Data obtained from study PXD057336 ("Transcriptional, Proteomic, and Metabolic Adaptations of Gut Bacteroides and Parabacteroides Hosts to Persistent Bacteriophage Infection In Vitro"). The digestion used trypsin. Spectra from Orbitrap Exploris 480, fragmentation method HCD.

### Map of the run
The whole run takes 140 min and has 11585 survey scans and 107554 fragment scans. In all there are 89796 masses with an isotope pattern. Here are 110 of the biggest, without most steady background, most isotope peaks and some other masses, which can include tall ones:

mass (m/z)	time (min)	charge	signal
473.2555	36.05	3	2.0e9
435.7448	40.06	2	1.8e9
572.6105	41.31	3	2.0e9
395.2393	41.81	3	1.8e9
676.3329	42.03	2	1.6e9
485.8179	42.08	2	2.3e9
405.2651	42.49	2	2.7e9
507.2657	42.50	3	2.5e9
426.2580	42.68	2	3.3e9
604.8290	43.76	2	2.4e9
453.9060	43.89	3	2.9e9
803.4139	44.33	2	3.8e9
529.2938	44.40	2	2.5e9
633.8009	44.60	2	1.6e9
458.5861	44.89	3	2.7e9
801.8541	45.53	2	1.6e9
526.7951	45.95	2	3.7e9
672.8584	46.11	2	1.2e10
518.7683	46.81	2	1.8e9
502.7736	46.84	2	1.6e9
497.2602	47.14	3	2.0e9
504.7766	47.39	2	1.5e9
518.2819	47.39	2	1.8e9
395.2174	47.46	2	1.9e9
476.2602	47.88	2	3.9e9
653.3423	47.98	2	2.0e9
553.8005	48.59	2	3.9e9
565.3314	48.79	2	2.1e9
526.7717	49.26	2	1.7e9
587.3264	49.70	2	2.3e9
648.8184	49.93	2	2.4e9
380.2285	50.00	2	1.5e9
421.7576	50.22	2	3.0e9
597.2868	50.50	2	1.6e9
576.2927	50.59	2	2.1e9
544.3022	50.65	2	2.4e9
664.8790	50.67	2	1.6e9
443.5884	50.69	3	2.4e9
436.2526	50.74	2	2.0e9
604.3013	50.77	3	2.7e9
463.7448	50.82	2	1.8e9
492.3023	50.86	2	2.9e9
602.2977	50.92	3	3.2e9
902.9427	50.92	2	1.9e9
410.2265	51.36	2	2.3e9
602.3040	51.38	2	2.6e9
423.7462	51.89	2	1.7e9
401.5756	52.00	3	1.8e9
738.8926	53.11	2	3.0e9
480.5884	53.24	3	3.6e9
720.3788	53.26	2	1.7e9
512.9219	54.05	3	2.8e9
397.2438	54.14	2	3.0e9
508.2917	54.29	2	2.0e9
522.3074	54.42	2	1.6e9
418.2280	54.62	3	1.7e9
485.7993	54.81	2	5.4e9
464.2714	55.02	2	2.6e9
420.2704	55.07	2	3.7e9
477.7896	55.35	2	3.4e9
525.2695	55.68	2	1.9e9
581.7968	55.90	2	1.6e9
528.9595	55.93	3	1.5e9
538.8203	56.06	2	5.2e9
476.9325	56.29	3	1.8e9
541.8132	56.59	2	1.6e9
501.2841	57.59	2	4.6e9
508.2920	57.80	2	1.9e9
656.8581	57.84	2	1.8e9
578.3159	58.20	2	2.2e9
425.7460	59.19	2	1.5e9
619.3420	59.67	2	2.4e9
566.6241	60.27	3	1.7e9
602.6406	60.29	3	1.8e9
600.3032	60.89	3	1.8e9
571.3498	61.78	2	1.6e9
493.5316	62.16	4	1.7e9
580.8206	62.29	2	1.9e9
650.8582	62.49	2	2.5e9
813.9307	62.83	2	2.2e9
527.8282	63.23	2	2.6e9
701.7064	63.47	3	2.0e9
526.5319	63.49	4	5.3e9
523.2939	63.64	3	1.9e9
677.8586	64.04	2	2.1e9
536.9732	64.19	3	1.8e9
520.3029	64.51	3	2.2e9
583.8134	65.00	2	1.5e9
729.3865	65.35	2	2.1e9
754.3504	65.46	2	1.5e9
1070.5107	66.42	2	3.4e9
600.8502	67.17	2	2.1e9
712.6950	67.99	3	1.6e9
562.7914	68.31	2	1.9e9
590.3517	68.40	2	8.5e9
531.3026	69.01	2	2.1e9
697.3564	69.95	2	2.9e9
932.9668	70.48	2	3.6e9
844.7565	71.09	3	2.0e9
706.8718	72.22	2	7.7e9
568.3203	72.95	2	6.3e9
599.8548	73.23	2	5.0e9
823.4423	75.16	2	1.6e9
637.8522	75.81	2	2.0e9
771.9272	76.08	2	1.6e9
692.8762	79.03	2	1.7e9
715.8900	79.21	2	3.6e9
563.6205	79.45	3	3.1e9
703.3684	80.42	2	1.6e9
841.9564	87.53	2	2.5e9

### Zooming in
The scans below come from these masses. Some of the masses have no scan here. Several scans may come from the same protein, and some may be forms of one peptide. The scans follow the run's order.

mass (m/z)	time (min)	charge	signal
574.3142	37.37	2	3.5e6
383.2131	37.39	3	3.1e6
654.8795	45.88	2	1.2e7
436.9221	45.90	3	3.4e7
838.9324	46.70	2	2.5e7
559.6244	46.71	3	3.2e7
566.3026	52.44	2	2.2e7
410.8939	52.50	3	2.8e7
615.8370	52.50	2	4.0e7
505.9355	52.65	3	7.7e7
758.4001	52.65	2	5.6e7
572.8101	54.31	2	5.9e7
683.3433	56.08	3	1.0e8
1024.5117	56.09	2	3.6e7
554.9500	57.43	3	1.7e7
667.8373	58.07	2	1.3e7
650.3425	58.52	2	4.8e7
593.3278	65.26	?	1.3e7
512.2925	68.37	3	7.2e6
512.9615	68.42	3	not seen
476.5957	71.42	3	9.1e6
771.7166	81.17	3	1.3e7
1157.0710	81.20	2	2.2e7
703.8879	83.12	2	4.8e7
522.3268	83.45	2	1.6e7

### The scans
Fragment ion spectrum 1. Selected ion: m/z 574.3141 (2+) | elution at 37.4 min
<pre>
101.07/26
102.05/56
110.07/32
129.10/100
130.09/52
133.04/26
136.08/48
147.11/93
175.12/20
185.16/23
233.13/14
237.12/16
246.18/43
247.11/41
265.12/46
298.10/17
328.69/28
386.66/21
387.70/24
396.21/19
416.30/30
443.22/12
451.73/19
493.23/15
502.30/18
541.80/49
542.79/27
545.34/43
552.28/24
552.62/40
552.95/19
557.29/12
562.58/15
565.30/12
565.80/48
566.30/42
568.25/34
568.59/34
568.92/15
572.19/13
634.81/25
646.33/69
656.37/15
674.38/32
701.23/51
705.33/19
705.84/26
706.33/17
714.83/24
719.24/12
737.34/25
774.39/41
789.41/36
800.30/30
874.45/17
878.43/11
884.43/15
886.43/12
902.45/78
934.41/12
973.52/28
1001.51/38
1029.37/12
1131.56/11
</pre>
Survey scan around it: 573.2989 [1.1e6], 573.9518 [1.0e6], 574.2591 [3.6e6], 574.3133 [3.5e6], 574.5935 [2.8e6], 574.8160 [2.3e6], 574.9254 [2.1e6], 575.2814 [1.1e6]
Putative peptide: IRNFDQQVK [98%]
From: ABC transporter ATP-binding protein (DWZ32_04485, A0AB37MG18, Bacteroides intestinalis)
Interpreted peaks: 101.07: immonium Q | 129.10: y1-H2O | 130.09: y1-NH3 | 147.11: y1 | 246.18: y2 | 387.70: b6++ | 443.22: b7-NH3++ | 451.73: b7++ | 502.30: y4 | 565.80: precursor-NH3++ | 646.33: b5 | 774.39: b6 | 874.45: a7 | 878.43: y7 | 902.45: b7 | 973.52: a8 | 1001.51: b8
Likely interfering peptide: EYC[Carbamidomethyl]HEVNDEELRK/3 at m/z 574.26, with 416.30: y3 | 545.34: y4 | 674.38: y5 | 719.24: b5 | 789.41: y6 | 1131.56: y9

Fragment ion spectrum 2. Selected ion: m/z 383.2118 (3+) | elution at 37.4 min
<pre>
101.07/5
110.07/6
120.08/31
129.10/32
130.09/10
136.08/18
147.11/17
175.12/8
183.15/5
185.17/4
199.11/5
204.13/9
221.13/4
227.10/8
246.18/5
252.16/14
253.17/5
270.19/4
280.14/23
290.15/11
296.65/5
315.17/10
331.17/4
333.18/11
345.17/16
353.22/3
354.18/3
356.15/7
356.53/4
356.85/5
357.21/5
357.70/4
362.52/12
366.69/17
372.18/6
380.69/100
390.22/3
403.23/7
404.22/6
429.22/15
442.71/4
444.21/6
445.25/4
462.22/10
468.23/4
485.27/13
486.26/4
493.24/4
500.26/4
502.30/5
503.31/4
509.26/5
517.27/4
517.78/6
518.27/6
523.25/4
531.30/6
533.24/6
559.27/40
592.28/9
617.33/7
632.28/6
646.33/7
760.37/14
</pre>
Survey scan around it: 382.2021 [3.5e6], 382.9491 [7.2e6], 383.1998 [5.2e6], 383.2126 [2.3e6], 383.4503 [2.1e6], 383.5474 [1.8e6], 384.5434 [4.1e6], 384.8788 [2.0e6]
Same neutral mass as scan 1, in a different charge state and at about the same time. The peaks in common include that scan's b5, y1, y2 and y4.
Putative peptide: IRNFDQQVK [99%]
From: ABC transporter ATP-binding protein (DWZ32_04485, A0AB37MG18, Bacteroides intestinalis)
Interpreted peaks: 101.07: immonium Q | 120.08: immonium F | 129.10: y1-H2O | 130.09: y1-NH3 | 147.11: y1 | 246.18: y2 | 253.17: b2-NH3 | 270.19: b2 | 357.21: y3-NH3 | 442.71: b7-H2O++ | 485.27: y4-NH3 | 502.30: y4 | 503.31: a4 | 509.26: y8-NH3++ | 517.78: y8++ | 531.30: b4 | 617.33: y5 | 646.33: b5

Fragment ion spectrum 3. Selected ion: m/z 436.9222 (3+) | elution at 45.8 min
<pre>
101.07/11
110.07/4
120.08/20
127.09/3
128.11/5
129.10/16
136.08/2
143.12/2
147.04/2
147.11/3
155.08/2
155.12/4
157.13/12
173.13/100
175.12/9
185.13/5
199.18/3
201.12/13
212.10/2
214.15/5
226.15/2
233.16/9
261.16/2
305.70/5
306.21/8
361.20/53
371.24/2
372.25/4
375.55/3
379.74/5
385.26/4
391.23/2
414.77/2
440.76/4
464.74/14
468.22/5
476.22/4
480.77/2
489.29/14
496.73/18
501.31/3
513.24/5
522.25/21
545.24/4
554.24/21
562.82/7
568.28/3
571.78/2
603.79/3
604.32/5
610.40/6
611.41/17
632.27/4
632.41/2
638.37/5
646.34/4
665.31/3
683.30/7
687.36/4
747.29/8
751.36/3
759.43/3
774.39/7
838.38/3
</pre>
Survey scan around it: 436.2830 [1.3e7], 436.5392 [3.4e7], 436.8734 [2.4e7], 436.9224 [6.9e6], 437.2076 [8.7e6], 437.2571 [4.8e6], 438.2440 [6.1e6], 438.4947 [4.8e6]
Putative peptide: ALFPNKHNVLR [99%]
From: Efflux RND transporter periplasmic adaptor subunit (DWX27_01790, A0A415A4J6, Bacteroides intestinalis)
Interpreted peaks: 110.07: immonium H | 120.08: immonium F | 157.13: a2 | 175.12: y1 | 185.13: b2 | 375.55: y9+++ | 440.76: y7++ | 480.77: y8-NH3++ | 489.29: y8++ | 501.31: y4 | 562.82: y9++ | 638.37: y5

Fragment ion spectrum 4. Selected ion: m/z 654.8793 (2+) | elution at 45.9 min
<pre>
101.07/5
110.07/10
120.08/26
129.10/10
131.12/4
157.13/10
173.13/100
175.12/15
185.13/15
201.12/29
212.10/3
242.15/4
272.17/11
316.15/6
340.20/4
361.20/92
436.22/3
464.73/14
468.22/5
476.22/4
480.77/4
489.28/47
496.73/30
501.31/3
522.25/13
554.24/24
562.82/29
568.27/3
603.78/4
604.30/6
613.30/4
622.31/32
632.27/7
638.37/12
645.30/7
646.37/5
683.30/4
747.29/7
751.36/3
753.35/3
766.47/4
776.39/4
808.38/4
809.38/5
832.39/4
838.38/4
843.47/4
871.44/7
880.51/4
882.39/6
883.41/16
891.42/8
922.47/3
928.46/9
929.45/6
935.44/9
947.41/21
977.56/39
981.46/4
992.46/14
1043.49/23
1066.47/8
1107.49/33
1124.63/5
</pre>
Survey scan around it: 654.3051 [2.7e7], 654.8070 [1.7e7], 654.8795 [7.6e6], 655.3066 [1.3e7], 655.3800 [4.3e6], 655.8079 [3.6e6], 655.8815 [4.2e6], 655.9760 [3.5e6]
Same neutral mass as scan 3, at another charge and at about the same time. Recurring here: scan 3's b2, y1, y4, y5, y8++ and y9++.
Putative peptide: ALFPNKHNVLR [99%]
From: Efflux RND transporter periplasmic adaptor subunit (DWX27_01790, A0A415A4J6, Bacteroides intestinalis)
Interpreted peaks: 110.07: immonium H | 120.08: immonium F | 157.13: a2 | 175.12: y1 | 185.13: b2 | 340.20: int. PNK | 480.77: y8-NH3++ | 489.28: y8++ | 501.31: y4 | 562.82: y9++ | 638.37: y5 | 766.47: y6 | 880.51: y7 | 977.56: y8 | 1124.63: y9

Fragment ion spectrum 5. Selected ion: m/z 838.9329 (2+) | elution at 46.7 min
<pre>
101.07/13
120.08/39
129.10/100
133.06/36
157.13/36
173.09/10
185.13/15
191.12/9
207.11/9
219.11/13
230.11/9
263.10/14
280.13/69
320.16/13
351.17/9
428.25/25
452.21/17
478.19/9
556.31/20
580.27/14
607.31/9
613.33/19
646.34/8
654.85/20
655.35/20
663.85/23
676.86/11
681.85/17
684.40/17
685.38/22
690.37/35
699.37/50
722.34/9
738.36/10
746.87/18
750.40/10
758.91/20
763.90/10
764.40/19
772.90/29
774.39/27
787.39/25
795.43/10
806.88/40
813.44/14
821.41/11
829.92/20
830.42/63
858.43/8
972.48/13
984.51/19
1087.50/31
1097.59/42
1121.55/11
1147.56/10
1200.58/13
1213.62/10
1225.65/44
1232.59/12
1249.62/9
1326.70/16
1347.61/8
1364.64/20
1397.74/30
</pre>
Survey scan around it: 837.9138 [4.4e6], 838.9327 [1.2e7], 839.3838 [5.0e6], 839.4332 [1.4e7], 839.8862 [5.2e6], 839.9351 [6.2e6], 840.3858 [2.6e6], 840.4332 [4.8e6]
Putative peptide: ALKDQKEGNIQTAFN [99%]
From: Efflux RND transporter periplasmic adaptor subunit (DWX27_01790, A0A415A4J6, Bacteroides intestinalis)
Interpreted peaks: 101.07: immonium Q | 120.08: immonium F | 133.06: y1 | 157.13: a2 | 173.09: int. TA | 185.13: b2 | 191.12: int. AF-CO | 219.11: int. AF | 230.11: int. QT | 263.10: y2-NH3 | 280.13: y2 | 320.16: int. TAF | 351.17: y3 | 428.25: b4 | 452.21: y4 | 556.31: b5 | 580.27: y5 | 613.33: b11++ | 654.85: b12-H2O++ | 655.35: b12-H2O++ isotope | 663.85: b12++ | 684.40: b6 | 690.37: b13-H2O++ | 699.37: b13++ | 738.36: y13-NH3++ | 746.87: y13++ | 763.90: b14-H2O++ | 764.40: b14-NH3++ | 772.90: b14++ | 795.43: b7-H2O | 813.44: b7 | 829.92: precursor-H2O++ | 830.42: precursor-NH3++ | 984.51: b9 | 1097.59: b10 | 1121.55: y10 | 1225.65: b11 | 1232.59: y11-NH3 | 1249.62: y11 | 1326.70: b12 | 1347.61: y12-NH3 | 1364.64: y12 | 1397.74: b13

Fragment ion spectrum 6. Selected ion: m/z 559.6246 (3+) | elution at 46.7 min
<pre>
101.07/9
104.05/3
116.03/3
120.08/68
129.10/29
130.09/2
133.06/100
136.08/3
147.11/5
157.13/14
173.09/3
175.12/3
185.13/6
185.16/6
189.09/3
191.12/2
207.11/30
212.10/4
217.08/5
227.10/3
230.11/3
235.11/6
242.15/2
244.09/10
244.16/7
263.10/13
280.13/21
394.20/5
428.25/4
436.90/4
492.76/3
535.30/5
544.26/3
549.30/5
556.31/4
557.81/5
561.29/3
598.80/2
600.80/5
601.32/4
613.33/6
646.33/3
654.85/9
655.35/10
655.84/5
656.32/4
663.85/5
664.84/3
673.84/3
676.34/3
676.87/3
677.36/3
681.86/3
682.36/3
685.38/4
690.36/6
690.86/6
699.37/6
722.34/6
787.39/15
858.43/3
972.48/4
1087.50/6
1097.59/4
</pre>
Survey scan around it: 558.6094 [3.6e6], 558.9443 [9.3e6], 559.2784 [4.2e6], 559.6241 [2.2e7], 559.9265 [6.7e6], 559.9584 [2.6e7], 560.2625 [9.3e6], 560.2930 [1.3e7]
The same neutral mass as scan 5, at another charge and at about the same time. Shared peaks include that scan's b4, b5, b10, b11++, b12++, b13++, y1 and y2.
Putative peptide: ALKDQKEGNIQTAFN [99%]
From: Efflux RND transporter periplasmic adaptor subunit (DWX27_01790, A0A415A4J6, Bacteroides intestinalis)
Interpreted peaks: 101.07: immonium Q | 116.03: y1-NH3 | 120.08: immonium F | 133.06: y1 | 157.13: a2 | 173.09: int. TA | 185.13: b2 | 212.10: int. QT-H2O | 230.11: int. QT | 242.15: int. IQ | 244.09: int. DQ | 263.10: y2-NH3 | 280.13: y2 | 428.25: b4 | 492.76: b9++ | 549.30: b10++ | 556.31: b5 | 613.33: b11++ | 654.85: b12-H2O++ | 655.35: b12-NH3++ | 663.85: b12++ | 676.34: y6-NH3 | 690.36: b13-H2O++ | 690.86: b13-NH3++ | 699.37: b13++ | 1097.59: b10

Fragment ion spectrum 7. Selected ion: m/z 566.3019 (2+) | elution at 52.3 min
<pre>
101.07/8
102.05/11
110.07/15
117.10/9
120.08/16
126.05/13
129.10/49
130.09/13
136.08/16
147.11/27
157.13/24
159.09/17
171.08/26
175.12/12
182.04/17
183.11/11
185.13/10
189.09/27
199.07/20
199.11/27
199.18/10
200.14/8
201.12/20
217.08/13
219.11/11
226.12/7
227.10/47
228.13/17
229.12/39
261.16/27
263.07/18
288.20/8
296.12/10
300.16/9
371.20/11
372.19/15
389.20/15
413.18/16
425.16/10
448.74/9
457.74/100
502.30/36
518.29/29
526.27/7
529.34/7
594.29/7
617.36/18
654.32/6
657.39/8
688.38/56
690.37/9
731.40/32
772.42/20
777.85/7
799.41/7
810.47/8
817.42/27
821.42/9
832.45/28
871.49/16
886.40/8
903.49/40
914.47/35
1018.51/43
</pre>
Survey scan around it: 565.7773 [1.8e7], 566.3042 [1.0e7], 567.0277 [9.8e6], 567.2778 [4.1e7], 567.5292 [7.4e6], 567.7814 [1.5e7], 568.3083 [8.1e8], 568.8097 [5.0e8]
Putative peptide: IDATNVEITR [99%]
From: ABC transporter ATP-binding protein (DWZ32_04485, A0AB37MG18, Bacteroides intestinalis)
Interpreted peaks: 102.05: immonium E | 175.12: y1 | 201.12: a2 | 229.12: b2 | 300.16: b3 | 518.29: y4 | 617.36: y5 | 731.40: y6 | 832.45: y7 | 903.49: y8 | 1018.51: y9
Likely interfering peptide: ESPEWLQNK/2 at m/z 565.78, with 147.11: y1 | 217.08: b2 | 261.16: y2 | 502.30: y4 | 688.38: y5 | 817.42: y6 | 914.47: y7

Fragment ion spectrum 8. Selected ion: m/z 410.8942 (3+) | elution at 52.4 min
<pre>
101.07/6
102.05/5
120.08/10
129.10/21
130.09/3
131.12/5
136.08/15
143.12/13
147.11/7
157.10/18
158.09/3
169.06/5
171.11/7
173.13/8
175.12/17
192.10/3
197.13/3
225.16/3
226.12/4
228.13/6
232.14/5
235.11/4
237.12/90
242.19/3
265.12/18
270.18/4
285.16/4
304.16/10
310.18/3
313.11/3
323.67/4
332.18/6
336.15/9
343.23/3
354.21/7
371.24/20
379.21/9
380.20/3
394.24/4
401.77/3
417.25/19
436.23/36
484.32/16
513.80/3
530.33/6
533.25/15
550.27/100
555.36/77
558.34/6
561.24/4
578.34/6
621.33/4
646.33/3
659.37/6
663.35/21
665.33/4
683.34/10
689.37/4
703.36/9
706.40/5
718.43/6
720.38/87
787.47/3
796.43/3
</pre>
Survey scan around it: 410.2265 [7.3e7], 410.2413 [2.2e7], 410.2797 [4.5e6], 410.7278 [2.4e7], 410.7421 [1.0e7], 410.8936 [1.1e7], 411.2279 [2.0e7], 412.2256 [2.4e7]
Putative peptide: EGGSIKEILER [90%]
From: Efflux RND transporter periplasmic adaptor subunit (DWX27_01790, A0A415A4J6, Bacteroides intestinalis)
Interpreted peaks: 102.05: a1 | 158.09: y1-NH3 | 169.06: b2-H2O | 175.12: y1 | 304.16: y2 | 313.11: b4-H2O | 394.24: y6++ | 417.25: y3 | 513.80: y9-H2O++ | 530.33: y4 | 659.37: y5 | 683.34: b7-H2O | 787.47: y6 | 796.43: b8-H2O
Likely interfering peptide: VGINGFGR/2 at m/z 410.23, with 157.10: b2 | 232.14: y2 | 270.18: b3 | 379.21: y3 | 436.23: y4 | 550.27: y5 | 663.35: y6 | 720.38: y7

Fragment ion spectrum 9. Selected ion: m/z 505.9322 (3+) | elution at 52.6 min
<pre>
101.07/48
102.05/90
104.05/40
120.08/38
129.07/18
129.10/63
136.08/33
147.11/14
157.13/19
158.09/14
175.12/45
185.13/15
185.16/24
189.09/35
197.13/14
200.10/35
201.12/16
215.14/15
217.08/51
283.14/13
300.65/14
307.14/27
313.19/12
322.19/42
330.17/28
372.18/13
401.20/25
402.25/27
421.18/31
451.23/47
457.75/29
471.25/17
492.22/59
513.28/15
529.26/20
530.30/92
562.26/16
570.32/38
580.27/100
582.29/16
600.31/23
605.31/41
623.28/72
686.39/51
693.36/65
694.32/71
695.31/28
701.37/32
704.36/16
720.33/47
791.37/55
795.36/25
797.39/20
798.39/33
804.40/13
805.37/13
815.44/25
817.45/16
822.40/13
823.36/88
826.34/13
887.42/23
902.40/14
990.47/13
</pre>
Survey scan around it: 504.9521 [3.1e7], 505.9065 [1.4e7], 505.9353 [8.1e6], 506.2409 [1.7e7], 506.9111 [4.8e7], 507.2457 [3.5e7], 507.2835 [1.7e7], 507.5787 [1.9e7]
Putative peptide: AGDKVVMEGVQNLR [90%]
From: Efflux RND transporter periplasmic adaptor subunit (DWX27_01790, A0A415A4J6, Bacteroides intestinalis)
Interpreted peaks: 101.07: a2 | 102.05: immonium E | 104.05: immonium M | 129.07: b2 | 158.09: y1-NH3 | 175.12: y1 | 372.18: b4 | 402.25: y3 | 471.25: b5 | 513.28: y4-NH3 | 530.30: y4 | 570.32: b6 | 686.39: y6 | 815.44: y7 | 887.42: b9
Likely interfering peptide: SELAQAQADLANC[Carbamidomethyl]K/3 at m/z 506.91, with 147.11: y1 | 217.08: b2 | 307.14: y2 | 330.17: b3 | 401.20: b4 | 421.18: y3 | 492.22: y4 | 529.26: b5 | 605.31: y5 | 720.33: y6 | 791.37: y7 | 990.47: y9

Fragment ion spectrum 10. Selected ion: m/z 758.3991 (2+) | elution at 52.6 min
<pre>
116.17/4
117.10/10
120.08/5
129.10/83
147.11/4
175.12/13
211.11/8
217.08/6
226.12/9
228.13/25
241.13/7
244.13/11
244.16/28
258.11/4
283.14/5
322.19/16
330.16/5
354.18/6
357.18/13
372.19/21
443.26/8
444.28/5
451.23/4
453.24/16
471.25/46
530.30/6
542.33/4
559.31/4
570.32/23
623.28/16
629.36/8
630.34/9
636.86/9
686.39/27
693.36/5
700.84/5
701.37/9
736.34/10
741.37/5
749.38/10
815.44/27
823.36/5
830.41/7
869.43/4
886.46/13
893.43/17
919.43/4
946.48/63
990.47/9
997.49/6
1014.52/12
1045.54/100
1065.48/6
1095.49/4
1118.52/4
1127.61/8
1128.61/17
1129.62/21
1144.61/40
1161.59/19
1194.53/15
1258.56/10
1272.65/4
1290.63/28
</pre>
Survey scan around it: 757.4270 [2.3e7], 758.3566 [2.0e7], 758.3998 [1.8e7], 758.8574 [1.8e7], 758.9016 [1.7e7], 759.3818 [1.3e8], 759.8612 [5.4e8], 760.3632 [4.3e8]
Same neutral mass as scan 9, in a different charge state and at about the same time. Recurring here: that scan's b4, b5, b6, y1, y4, y6 and y7.
Putative peptide: AGDKVVMEGVQNLR [99%]
From: Efflux RND transporter periplasmic adaptor subunit (DWX27_01790, A0A415A4J6, Bacteroides intestinalis)
Interpreted peaks: 175.12: y1 | 244.13: int. DK | 354.18: b4-H2O | 372.19: b4 | 443.26: a5 | 453.24: b5-H2O | 471.25: b5 | 530.30: y4 | 542.33: a6 | 570.32: b6 | 636.86: y11++ | 686.39: y6 | 701.37: b7 | 815.44: y7 | 830.41: b8 | 946.48: y8 | 1045.54: y9 | 1144.61: y10
Likely interfering peptide: VQEFQQQADSLPK/2 at m/z 759.38, with 147.11: y1 | 228.13: b2 | 244.16: y2 | 357.18: b3 | 444.28: y4 | 559.31: y5 | 630.34: y6 | 886.46: y8 | 1014.52: y9 | 1161.59: y10 | 1290.63: y11

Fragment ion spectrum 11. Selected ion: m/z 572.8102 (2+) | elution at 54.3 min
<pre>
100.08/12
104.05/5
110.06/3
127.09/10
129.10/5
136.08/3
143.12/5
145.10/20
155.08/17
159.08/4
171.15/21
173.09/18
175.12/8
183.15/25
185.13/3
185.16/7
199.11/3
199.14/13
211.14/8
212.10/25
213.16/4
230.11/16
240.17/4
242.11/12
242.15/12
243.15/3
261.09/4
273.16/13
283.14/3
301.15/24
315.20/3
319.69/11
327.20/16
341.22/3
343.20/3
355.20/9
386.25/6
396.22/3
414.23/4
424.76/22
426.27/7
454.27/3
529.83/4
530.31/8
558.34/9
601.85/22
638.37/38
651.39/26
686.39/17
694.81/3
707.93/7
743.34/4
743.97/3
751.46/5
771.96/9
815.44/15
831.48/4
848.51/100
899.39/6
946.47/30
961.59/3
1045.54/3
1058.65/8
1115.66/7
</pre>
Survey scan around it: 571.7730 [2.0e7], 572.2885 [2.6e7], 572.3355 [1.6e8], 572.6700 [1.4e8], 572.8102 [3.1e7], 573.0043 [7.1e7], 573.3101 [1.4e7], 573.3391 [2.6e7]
Compared with scan 9, the neutral mass is about 371.17 Da lighter. Recurring here: that scan's y1, y4, y6 and y7.
Putative peptide: VVMEGVQNLR [99%]
From: Efflux RND transporter periplasmic adaptor subunit (DWX27_01790, A0A415A4J6, Bacteroides intestinalis)
Interpreted peaks: 104.05: immonium M | 171.15: a2 | 175.12: y1 | 199.14: b2 | 530.31: y4 | 686.39: y6 | 815.44: y7 | 946.47: y8 | 1045.54: y9
Likely interfering peptide: ATGAIVSGPIPLPTHKR/3 at m/z 572.33, with 173.09: b2 | 230.11: b3 | 301.15: b4 | 414.23: b5 | 638.37: y5 | 751.46: y6 | 848.51: y7 | 961.59: y8 | 1058.65: y9 | 1115.66: y10

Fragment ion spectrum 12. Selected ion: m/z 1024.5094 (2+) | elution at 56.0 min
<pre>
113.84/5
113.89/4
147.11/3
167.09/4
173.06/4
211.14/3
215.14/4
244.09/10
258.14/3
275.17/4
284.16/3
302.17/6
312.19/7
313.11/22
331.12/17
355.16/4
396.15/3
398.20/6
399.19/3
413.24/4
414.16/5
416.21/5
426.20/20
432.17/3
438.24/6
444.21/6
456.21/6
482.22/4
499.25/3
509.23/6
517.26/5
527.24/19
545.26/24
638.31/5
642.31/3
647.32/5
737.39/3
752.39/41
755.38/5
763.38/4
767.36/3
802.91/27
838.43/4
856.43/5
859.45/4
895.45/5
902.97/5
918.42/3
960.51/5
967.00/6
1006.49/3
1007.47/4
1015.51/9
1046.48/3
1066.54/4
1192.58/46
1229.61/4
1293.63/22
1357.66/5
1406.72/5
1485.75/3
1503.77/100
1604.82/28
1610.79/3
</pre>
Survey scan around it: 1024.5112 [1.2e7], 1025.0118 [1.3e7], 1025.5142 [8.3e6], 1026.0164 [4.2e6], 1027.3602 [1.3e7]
Putative peptide: DGASITPITPAEKEAEYQK [99%]
From: Efflux RND transporter periplasmic adaptor subunit (DWX27_01790, A0A415A4J6, Bacteroides intestinalis)
Interpreted peaks: 147.11: y1 | 173.06: b2 | 211.14: int. PI | 215.14: int. IT | 244.09: b3 | 258.14: y2-NH3 | 275.17: y2 | 284.16: int. SIT-H2O | 302.17: int. SIT | 312.19: int. ITP | 313.11: b4-H2O | 331.12: b4 | 399.19: int. TPAE | 416.21: a5 | 426.20: b5-H2O | 438.24: y3 | 444.21: b5 | 517.26: a6 | 527.24: b6-H2O | 545.26: b6 | 638.31: y5 | 642.31: b7 | 647.32: y11++ | 737.39: b8-H2O | 752.39: y13++ | 767.36: y6 | 802.91: y14++ | 838.43: b9-H2O | 856.43: b9 | 859.45: y15++ | 895.45: y7 | 902.97: y16++ | 967.00: y18++ | 1006.49: y8-H2O | 1007.47: y8-NH3 | 1015.51: precursor-H2O++ | 1192.58: y10 | 1293.63: y11 | 1406.72: y12 | 1485.75: y13-H2O | 1503.77: y13 | 1604.82: y14 | 1610.79: b16

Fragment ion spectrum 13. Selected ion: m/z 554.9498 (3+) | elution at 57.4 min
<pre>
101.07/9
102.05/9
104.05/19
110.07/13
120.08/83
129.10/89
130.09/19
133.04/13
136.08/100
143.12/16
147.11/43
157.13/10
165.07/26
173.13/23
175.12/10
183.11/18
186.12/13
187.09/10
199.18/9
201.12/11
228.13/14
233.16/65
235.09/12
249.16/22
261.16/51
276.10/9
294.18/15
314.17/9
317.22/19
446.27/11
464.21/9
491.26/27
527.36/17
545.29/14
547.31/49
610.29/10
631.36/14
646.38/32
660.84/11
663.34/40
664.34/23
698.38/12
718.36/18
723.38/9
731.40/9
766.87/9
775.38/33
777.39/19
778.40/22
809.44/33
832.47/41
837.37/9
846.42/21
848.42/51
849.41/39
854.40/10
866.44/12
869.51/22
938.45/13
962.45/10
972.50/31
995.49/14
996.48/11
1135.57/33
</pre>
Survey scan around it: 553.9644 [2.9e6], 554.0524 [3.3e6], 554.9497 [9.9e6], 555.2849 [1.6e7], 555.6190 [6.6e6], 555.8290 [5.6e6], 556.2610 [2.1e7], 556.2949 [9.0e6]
Putative peptide: LNDGKYYYVTEGLK [99%]
From: Efflux RND transporter periplasmic adaptor subunit (DWX27_01790, A0A415A4J6, Bacteroides intestinalis)
Interpreted peaks: 102.05: immonium E | 129.10: y1-H2O | 130.09: y1-NH3 | 136.08: immonium Y | 147.11: y1 | 228.13: b2 | 317.22: y3 | 464.21: int. DGKY | 547.31: y5 | 646.38: y6 | 660.84: y11++ | 718.36: y12++ | 766.87: y13-NH3++ | 775.38: y13++ | 809.44: y7 | 837.37: b7-NH3 | 854.40: b7 | 972.50: y8 | 1135.57: y9

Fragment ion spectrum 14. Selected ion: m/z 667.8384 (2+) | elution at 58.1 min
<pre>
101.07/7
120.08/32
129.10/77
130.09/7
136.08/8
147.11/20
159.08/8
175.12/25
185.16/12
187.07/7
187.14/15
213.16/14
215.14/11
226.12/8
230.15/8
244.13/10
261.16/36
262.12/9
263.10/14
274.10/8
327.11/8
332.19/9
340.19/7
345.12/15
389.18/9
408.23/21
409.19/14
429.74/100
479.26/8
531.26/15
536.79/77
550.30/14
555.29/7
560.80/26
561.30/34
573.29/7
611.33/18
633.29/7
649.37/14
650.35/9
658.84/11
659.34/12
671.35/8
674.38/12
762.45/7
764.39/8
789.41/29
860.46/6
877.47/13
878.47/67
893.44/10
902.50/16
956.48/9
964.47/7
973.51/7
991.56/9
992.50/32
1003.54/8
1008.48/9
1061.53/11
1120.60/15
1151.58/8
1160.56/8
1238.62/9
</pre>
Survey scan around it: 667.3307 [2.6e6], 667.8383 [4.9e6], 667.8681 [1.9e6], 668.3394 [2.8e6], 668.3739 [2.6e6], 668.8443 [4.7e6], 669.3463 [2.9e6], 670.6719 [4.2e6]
Putative peptide: ADSGTIDIGETVR picked at isotope +1 [90%]
From: ABC transporter ATP-binding protein (DWZ32_04485, A0AB37MG18, Bacteroides intestinalis)
Interpreted peaks: 159.08: a2 | 175.12: y1 | 187.07: b2 | 274.10: b3 | 561.30: y5 | 674.38: y6 | 789.41: y7 | 902.50: y8 | 1003.54: y9

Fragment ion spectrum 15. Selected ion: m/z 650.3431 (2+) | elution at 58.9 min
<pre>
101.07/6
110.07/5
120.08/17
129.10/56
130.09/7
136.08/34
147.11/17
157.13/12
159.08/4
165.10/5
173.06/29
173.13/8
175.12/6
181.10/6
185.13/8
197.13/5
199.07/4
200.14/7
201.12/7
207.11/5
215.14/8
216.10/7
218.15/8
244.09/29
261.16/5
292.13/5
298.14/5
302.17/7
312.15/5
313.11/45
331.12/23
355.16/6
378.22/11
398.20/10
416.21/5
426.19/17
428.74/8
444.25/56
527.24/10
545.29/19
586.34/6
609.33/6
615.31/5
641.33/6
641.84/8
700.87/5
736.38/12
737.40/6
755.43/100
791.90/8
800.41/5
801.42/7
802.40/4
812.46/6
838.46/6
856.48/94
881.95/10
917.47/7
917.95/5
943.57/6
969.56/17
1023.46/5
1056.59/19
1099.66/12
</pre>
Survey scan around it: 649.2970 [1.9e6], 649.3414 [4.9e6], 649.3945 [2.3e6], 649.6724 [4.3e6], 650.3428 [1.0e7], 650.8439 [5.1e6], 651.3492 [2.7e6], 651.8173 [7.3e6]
Compared with scan 12, the neutral mass is about 748.33 Da lighter. Recurring here: scan 12's b2, b3, b4 and y1. Shifted by that mass, divided by the ion's charge: that scan's y10 to 444.25 (y4 here), y11 to 545.29 (y5 here), y13 to 755.43 (y7 here), y13++ to 378.22 (y7++ here), y14 to 856.48 (y8 here).
Putative peptide: DGASITPITPAEK [95%]
From: Efflux RND transporter periplasmic adaptor subunit (DWX27_01790, A0A415A4J6, Bacteroides intestinalis)
Interpreted peaks: 129.10: y1-H2O | 130.09: y1-NH3 | 147.11: y1 | 159.08: int. AS | 173.06: b2 | 173.13: int. SI-CO | 197.13: int. IT-H2O | 201.12: int. SI | 215.14: int. IT | 216.10: a3 | 244.09: b3 | 298.14: int. PAE | 302.17: int. SIT | 313.11: b4-H2O | 331.12: b4 | 378.22: y7++ | 426.19: b5-H2O | 428.74: y8++ | 444.25: y4 | 527.24: b6-H2O | 545.29: y5 | 609.33: int. PITPAE | 641.33: precursor-H2O++ | 755.43: y7 | 838.46: y8-H2O | 856.48: y8 | 969.56: y9 | 1056.59: y10

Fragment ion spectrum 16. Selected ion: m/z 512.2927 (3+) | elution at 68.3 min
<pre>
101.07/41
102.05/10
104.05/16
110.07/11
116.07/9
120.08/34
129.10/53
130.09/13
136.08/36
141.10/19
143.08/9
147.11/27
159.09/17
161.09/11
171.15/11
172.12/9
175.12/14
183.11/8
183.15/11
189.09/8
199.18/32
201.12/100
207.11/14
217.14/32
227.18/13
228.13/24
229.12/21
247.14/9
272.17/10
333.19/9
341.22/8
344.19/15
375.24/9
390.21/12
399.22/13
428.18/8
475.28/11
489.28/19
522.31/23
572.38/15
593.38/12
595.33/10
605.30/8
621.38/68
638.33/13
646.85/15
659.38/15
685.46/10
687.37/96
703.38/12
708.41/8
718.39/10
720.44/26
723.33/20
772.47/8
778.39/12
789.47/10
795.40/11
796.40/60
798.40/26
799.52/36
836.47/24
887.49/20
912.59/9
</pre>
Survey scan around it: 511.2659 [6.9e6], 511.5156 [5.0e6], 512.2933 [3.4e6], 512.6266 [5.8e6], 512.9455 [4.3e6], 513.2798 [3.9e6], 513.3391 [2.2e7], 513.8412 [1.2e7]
Putative peptide: KFVFVVQPDNTLK [99%]
From: Efflux RND transporter periplasmic adaptor subunit (DWX27_01790, A0A415A4J6, Bacteroides intestinalis)
Interpreted peaks: 101.07: immonium Q | 120.08: immonium F | 129.10: y1-H2O | 130.09: y1-NH3 | 147.11: y1 | 344.19: y6++ | 375.24: b3 | 428.18: int. PDNT | 475.28: y4 | 522.31: b4 | 593.38: a5 | 621.38: b5 | 687.37: y6 | 720.44: b6 | 798.40: y7-NH3
Likely interfering peptide: MINYKDLGLVNTR/3 at m/z 512.95, with 175.12: y1 | 390.21: y3 | 489.28: y4 | 659.38: y6 | 772.47: y7 | 887.49: y8

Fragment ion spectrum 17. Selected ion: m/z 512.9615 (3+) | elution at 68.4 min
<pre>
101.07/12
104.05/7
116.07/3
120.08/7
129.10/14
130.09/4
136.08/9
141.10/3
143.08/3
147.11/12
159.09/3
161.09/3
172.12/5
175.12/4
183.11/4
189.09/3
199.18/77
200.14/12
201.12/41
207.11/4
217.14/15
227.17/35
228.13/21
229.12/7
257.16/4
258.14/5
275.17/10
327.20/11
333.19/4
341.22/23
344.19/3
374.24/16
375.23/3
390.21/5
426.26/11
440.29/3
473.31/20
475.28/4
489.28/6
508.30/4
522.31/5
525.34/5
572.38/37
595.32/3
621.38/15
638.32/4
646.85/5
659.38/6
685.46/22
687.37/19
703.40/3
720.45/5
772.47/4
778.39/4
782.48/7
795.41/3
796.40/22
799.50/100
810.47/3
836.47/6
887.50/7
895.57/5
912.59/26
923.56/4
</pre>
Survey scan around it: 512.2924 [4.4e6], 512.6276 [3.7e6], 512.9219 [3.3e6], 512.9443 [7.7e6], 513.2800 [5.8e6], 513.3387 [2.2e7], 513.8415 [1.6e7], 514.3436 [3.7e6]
Putative peptide: KFVFVVQPDNTLK picked at isotope +2 [80%]
From: Efflux RND transporter periplasmic adaptor subunit (DWX27_01790, A0A415A4J6, Bacteroides intestinalis), if the peptide is right
Interpreted peaks: 101.07: immonium Q | 120.08: immonium F | 129.10: y1-H2O | 130.09: y1-NH3 | 147.11: y1 | 344.19: y6++ | 375.23: b3 | 475.28: y4 | 522.31: b4 | 621.38: b5 | 687.37: y6 | 720.45: b6

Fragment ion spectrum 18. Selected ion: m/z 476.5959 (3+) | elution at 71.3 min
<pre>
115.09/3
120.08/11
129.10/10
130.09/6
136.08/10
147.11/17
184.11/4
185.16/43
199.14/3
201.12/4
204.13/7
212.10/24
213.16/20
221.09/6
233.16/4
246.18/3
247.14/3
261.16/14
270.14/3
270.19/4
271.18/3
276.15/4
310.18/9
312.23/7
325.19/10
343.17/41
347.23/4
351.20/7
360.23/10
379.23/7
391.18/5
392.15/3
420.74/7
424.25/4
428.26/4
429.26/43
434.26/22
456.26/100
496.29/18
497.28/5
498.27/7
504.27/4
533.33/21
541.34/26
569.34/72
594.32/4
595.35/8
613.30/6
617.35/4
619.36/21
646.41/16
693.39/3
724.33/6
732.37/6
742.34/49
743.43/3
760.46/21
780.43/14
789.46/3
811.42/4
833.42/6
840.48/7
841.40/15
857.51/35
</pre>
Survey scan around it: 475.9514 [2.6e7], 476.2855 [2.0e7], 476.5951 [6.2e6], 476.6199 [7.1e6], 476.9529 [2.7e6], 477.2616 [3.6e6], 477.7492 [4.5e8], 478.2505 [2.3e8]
Putative peptide: RLPEVTDLIDEK [90%]
From: ABC transporter ATP-binding protein (DWZ32_04485, A0AB37MG18, Bacteroides intestinalis)
Interpreted peaks: 129.10: y1-H2O | 130.09: y1-NH3 | 147.11: y1 | 270.19: b2 | 276.15: y2 | 391.18: y3 | 496.29: b4 | 504.27: y4 | 595.35: b5 | 617.35: y5 | 732.37: y6 | 811.42: b7 | 833.42: y7
Likely interfering peptide: RADLIPNLVSTVK/3 at m/z 475.95, with 246.18: y2 | 343.17: b3 | 347.23: y3 | 434.26: y4 | 456.26: b4 | 533.33: y5 | 569.34: b5 | 646.41: y6 | 760.46: y7 | 780.43: b7 | 857.51: y8

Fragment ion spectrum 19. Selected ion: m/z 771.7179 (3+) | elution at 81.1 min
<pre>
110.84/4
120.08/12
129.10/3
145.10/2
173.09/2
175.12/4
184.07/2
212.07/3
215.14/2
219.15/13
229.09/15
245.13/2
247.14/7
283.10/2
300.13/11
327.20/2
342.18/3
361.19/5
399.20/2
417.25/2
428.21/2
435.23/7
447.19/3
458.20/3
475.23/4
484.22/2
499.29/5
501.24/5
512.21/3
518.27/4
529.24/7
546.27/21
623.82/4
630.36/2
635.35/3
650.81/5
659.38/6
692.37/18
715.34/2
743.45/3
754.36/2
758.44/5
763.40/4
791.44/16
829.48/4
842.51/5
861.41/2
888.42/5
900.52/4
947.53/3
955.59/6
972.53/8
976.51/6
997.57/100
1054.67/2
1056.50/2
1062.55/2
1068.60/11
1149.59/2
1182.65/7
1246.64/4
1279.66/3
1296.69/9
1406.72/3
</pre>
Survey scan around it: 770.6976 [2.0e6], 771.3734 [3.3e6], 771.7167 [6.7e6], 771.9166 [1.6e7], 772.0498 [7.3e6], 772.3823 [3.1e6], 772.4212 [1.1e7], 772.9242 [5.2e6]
Putative peptide: NNLSYTSVTSPSDGVVGSIPYR [99%]
From: Efflux RND transporter periplasmic adaptor subunit (DWX27_01790, A0A415A4J6, Bacteroides intestinalis)
Interpreted peaks: 175.12: y1 | 212.07: b2-NH3 | 229.09: b2 | 342.18: b3 | 435.23: y3 | 623.82: y12++ | 635.35: y5 | 692.37: y6 | 791.44: y7 | 861.41: b8-H2O | 947.53: y9 | 1062.55: y10 | 1149.59: y11 | 1246.64: y12
Likely interfering peptide: FVNNAPAAVLELER/2 at m/z 771.92, with 247.14: b2 | 361.19: b3 | 417.25: y3 | 475.23: b4 | 546.27: b5 | 659.38: y5 | 758.44: y6 | 829.48: y7 | 900.52: y8 | 997.57: y9 | 1068.60: y10 | 1182.65: y11 | 1296.69: y12

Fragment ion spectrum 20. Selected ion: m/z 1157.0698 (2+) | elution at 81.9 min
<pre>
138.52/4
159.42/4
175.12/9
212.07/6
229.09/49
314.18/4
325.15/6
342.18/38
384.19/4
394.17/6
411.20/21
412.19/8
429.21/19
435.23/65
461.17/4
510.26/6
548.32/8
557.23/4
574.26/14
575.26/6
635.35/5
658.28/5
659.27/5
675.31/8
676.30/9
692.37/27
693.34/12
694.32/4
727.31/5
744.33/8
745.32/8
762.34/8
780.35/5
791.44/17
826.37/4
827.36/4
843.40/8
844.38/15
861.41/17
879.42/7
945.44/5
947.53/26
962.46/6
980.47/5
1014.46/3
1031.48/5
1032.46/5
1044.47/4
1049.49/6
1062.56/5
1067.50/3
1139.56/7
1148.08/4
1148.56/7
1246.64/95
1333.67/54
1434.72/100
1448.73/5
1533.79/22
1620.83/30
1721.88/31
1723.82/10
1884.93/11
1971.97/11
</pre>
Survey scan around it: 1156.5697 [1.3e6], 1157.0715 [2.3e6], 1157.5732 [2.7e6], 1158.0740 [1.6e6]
The same neutral mass as scan 19, in a different charge state. Shared peaks include scan 19's y1, y3, y5, y6, y7, y9, y10 and y12.
Putative peptide: NNLSYTSVTSPSDGVVGSIPYR [99%]
From: Efflux RND transporter periplasmic adaptor subunit (DWX27_01790, A0A415A4J6, Bacteroides intestinalis)
Interpreted peaks: 175.12: y1 | 212.07: b2-NH3 | 229.09: b2 | 314.18: a3 | 325.15: b3-NH3 | 342.18: b3 | 411.20: b4-H2O | 429.21: b4 | 435.23: y3 | 548.32: y4 | 574.26: b5-H2O | 635.35: y5 | 675.31: b6-H2O | 676.30: b6-NH3 | 692.37: y6 | 762.34: b7-H2O | 780.35: b7 | 791.44: y7 | 861.41: b8-H2O | 879.42: b8 | 947.53: y9 | 962.46: b9-H2O | 980.47: b9 | 1049.49: b10-H2O | 1062.56: y10 | 1067.50: b10 | 1148.56: precursor-NH3++ | 1246.64: y12 | 1333.67: y13 | 1434.72: y14 | 1533.79: y15 | 1620.83: y16 | 1721.88: y17 | 1884.93: y18 | 1971.97: y19

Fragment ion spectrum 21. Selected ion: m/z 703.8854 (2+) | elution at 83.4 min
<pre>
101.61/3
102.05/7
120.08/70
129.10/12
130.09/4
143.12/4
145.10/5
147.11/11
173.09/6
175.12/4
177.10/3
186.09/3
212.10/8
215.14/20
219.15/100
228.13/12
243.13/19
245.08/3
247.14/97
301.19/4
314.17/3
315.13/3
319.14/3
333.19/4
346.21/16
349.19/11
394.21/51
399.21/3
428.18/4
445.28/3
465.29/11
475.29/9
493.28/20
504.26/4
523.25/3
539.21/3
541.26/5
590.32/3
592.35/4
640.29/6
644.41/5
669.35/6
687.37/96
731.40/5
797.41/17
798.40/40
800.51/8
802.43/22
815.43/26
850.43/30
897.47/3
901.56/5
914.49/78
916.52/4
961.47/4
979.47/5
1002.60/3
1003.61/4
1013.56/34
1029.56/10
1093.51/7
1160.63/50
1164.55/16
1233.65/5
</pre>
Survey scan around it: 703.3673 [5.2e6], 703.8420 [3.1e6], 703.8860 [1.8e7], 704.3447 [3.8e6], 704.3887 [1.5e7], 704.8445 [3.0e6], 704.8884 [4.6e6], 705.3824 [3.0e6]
Compared with scan 16, the neutral mass is about 128.10 Da lighter. Recurring here: scan 16's y1, y4 and y6. Shifted by that mass: that scan's b3 to 247.14 (b2 here), b4 to 394.21 (b3 here), b5 to 493.28 (b4 here), b6 to 592.35 (b5 here).
Putative peptide: FVFVVQPDNTLK [99%]
From: Efflux RND transporter periplasmic adaptor subunit (DWX27_01790, A0A415A4J6, Bacteroides intestinalis)
Interpreted peaks: 120.08: immonium F | 129.10: y1-H2O | 130.09: y1-NH3 | 147.11: y1 | 215.14: int. TL | 219.15: a2 | 228.13: int. VQ | 247.14: b2 | 346.21: int. VFV | 394.21: b3 | 399.21: y7-H2O++ | 428.18: int. PDNT | 445.28: int. VFVV | 465.29: a4 | 475.29: y4 | 493.28: b4 | 541.26: int. PDNTL | 590.32: y5 | 592.35: b5 | 669.35: y6-H2O | 687.37: y6 | 797.41: y7-H2O | 798.40: y7-NH3 | 815.43: y7 | 897.47: y8-NH3 | 914.49: y8 | 1013.56: y9 | 1160.63: y10
Likely interfering peptide: LEANEPLC[Carbamidomethyl]FWK/2 at m/z 703.84, with 243.13: b2 | 314.17: b3 | 333.19: y2 | 640.29: y4 | 850.43: y6 | 979.47: y7 | 1093.51: y8 | 1164.55: y9

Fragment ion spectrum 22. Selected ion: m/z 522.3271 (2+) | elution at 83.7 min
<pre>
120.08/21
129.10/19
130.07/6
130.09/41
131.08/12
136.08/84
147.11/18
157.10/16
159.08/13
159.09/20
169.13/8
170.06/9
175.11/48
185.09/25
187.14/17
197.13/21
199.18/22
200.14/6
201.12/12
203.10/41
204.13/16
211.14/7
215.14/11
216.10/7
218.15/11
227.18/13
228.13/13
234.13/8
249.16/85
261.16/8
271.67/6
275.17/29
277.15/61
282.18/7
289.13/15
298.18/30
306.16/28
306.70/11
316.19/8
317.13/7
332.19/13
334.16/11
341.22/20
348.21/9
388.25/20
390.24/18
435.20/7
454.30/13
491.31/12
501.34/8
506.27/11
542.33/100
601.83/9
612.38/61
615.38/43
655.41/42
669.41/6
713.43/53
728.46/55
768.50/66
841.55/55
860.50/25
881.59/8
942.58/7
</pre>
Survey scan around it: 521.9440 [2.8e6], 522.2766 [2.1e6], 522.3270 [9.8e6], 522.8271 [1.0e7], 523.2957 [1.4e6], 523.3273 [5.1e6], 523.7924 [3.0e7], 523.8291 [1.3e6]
Putative peptide: TTLLNIIAGK [99%]
From: ABC transporter ATP-binding protein (DWZ32_04485, A0AB37MG18, Bacteroides intestinalis)
Interpreted peaks: 129.10: y1-H2O | 130.09: y1-NH3 | 147.11: y1 | 175.11: a2 | 185.09: b2-H2O | 203.10: b2 | 204.13: y2 | 275.17: y3 | 298.18: b3-H2O | 316.19: b3 | 341.22: int. LLN | 388.25: y4 | 454.30: int. LLNI | 501.34: y5 | 615.38: y6 | 728.46: y7 | 841.55: y8
Likely interfering peptide: YLIIPLAGGK/2 at m/z 522.83, with 277.15: b2 | 332.19: y4 | 390.24: b3 | 542.33: y6 | 655.41: y7 | 768.50: y8

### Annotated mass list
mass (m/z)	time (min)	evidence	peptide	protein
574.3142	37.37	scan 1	IRNFDQQVK	ABC transporter ATP-binding protein (A0AB37MG18)
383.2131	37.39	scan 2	IRNFDQQVK	ABC transporter ATP-binding protein (A0AB37MG18)
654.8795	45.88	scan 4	ALFPNKHNVLR	Efflux RND transporter periplasmic adaptor subunit (A0A415A4J6)
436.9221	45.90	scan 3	ALFPNKHNVLR	Efflux RND transporter periplasmic adaptor subunit (A0A415A4J6)
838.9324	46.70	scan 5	ALKDQKEGNIQTAFN	Efflux RND transporter periplasmic adaptor subunit (A0A415A4J6)
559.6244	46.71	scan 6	ALKDQKEGNIQTAFN	Efflux RND transporter periplasmic adaptor subunit (A0A415A4J6)
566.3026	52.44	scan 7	IDATNVEITR	ABC transporter ATP-binding protein (A0AB37MG18)
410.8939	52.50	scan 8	EGGSIKEILER	Efflux RND transporter periplasmic adaptor subunit (A0A415A4J6)
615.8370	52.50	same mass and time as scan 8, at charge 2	EGGSIKEILER	Efflux RND transporter periplasmic adaptor subunit (A0A415A4J6)
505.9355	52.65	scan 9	AGDKVVMEGVQNLR	Efflux RND transporter periplasmic adaptor subunit (A0A415A4J6)
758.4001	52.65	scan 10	AGDKVVMEGVQNLR	Efflux RND transporter periplasmic adaptor subunit (A0A415A4J6)
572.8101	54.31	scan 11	VVMEGVQNLR	Efflux RND transporter periplasmic adaptor subunit (A0A415A4J6)
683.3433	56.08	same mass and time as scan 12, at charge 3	DGASITPITPAEKEAEYQK	Efflux RND transporter periplasmic adaptor subunit (A0A415A4J6)
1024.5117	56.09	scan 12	DGASITPITPAEKEAEYQK	Efflux RND transporter periplasmic adaptor subunit (A0A415A4J6)
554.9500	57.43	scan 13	LNDGKYYYVTEGLK	Efflux RND transporter periplasmic adaptor subunit (A0A415A4J6)
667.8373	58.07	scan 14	ADSGTIDIGETVR picked at isotope +1	ABC transporter ATP-binding protein (A0AB37MG18)
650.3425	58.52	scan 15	DGASITPITPAEK	Efflux RND transporter periplasmic adaptor subunit (A0A415A4J6)
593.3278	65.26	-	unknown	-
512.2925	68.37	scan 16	KFVFVVQPDNTLK	Efflux RND transporter periplasmic adaptor subunit (A0A415A4J6)
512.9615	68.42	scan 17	KFVFVVQPDNTLK picked at isotope +2 (uncertain)	Efflux RND transporter periplasmic adaptor subunit (A0A415A4J6), if the peptide is right
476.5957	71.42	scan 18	RLPEVTDLIDEK	ABC transporter ATP-binding protein (A0AB37MG18)
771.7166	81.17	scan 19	NNLSYTSVTSPSDGVVGSIPYR	Efflux RND transporter periplasmic adaptor subunit (A0A415A4J6)
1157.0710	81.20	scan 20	NNLSYTSVTSPSDGVVGSIPYR	Efflux RND transporter periplasmic adaptor subunit (A0A415A4J6)
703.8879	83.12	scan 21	FVFVVQPDNTLK	Efflux RND transporter periplasmic adaptor subunit (A0A415A4J6)
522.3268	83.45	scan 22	TTLLNIIAGK	ABC transporter ATP-binding protein (A0AB37MG18)

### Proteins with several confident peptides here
- Scans 1, 2, 7, 14, 18 and 22: 5 peptides of ABC transporter ATP-binding protein (DWZ32_04485, A0AB37MG18, Bacteroides intestinalis). These scans cover residues 44-53, 142-150, 244-253, 364-376 and 602-613 of its 625 residues.
- Scans 3, 4, 5, 6, 8, 9, 10, 11, 12, 13, 15, 16, 19, 20 and 21: 11 peptides of Efflux RND transporter periplasmic adaptor subunit (DWX27_01790, A0A415A4J6, Bacteroides intestinalis). These scans cover residues 159-180, 219-229, 267-277, 308-320 and 329-390 of its 390 residues. Scan 17 may belong here too.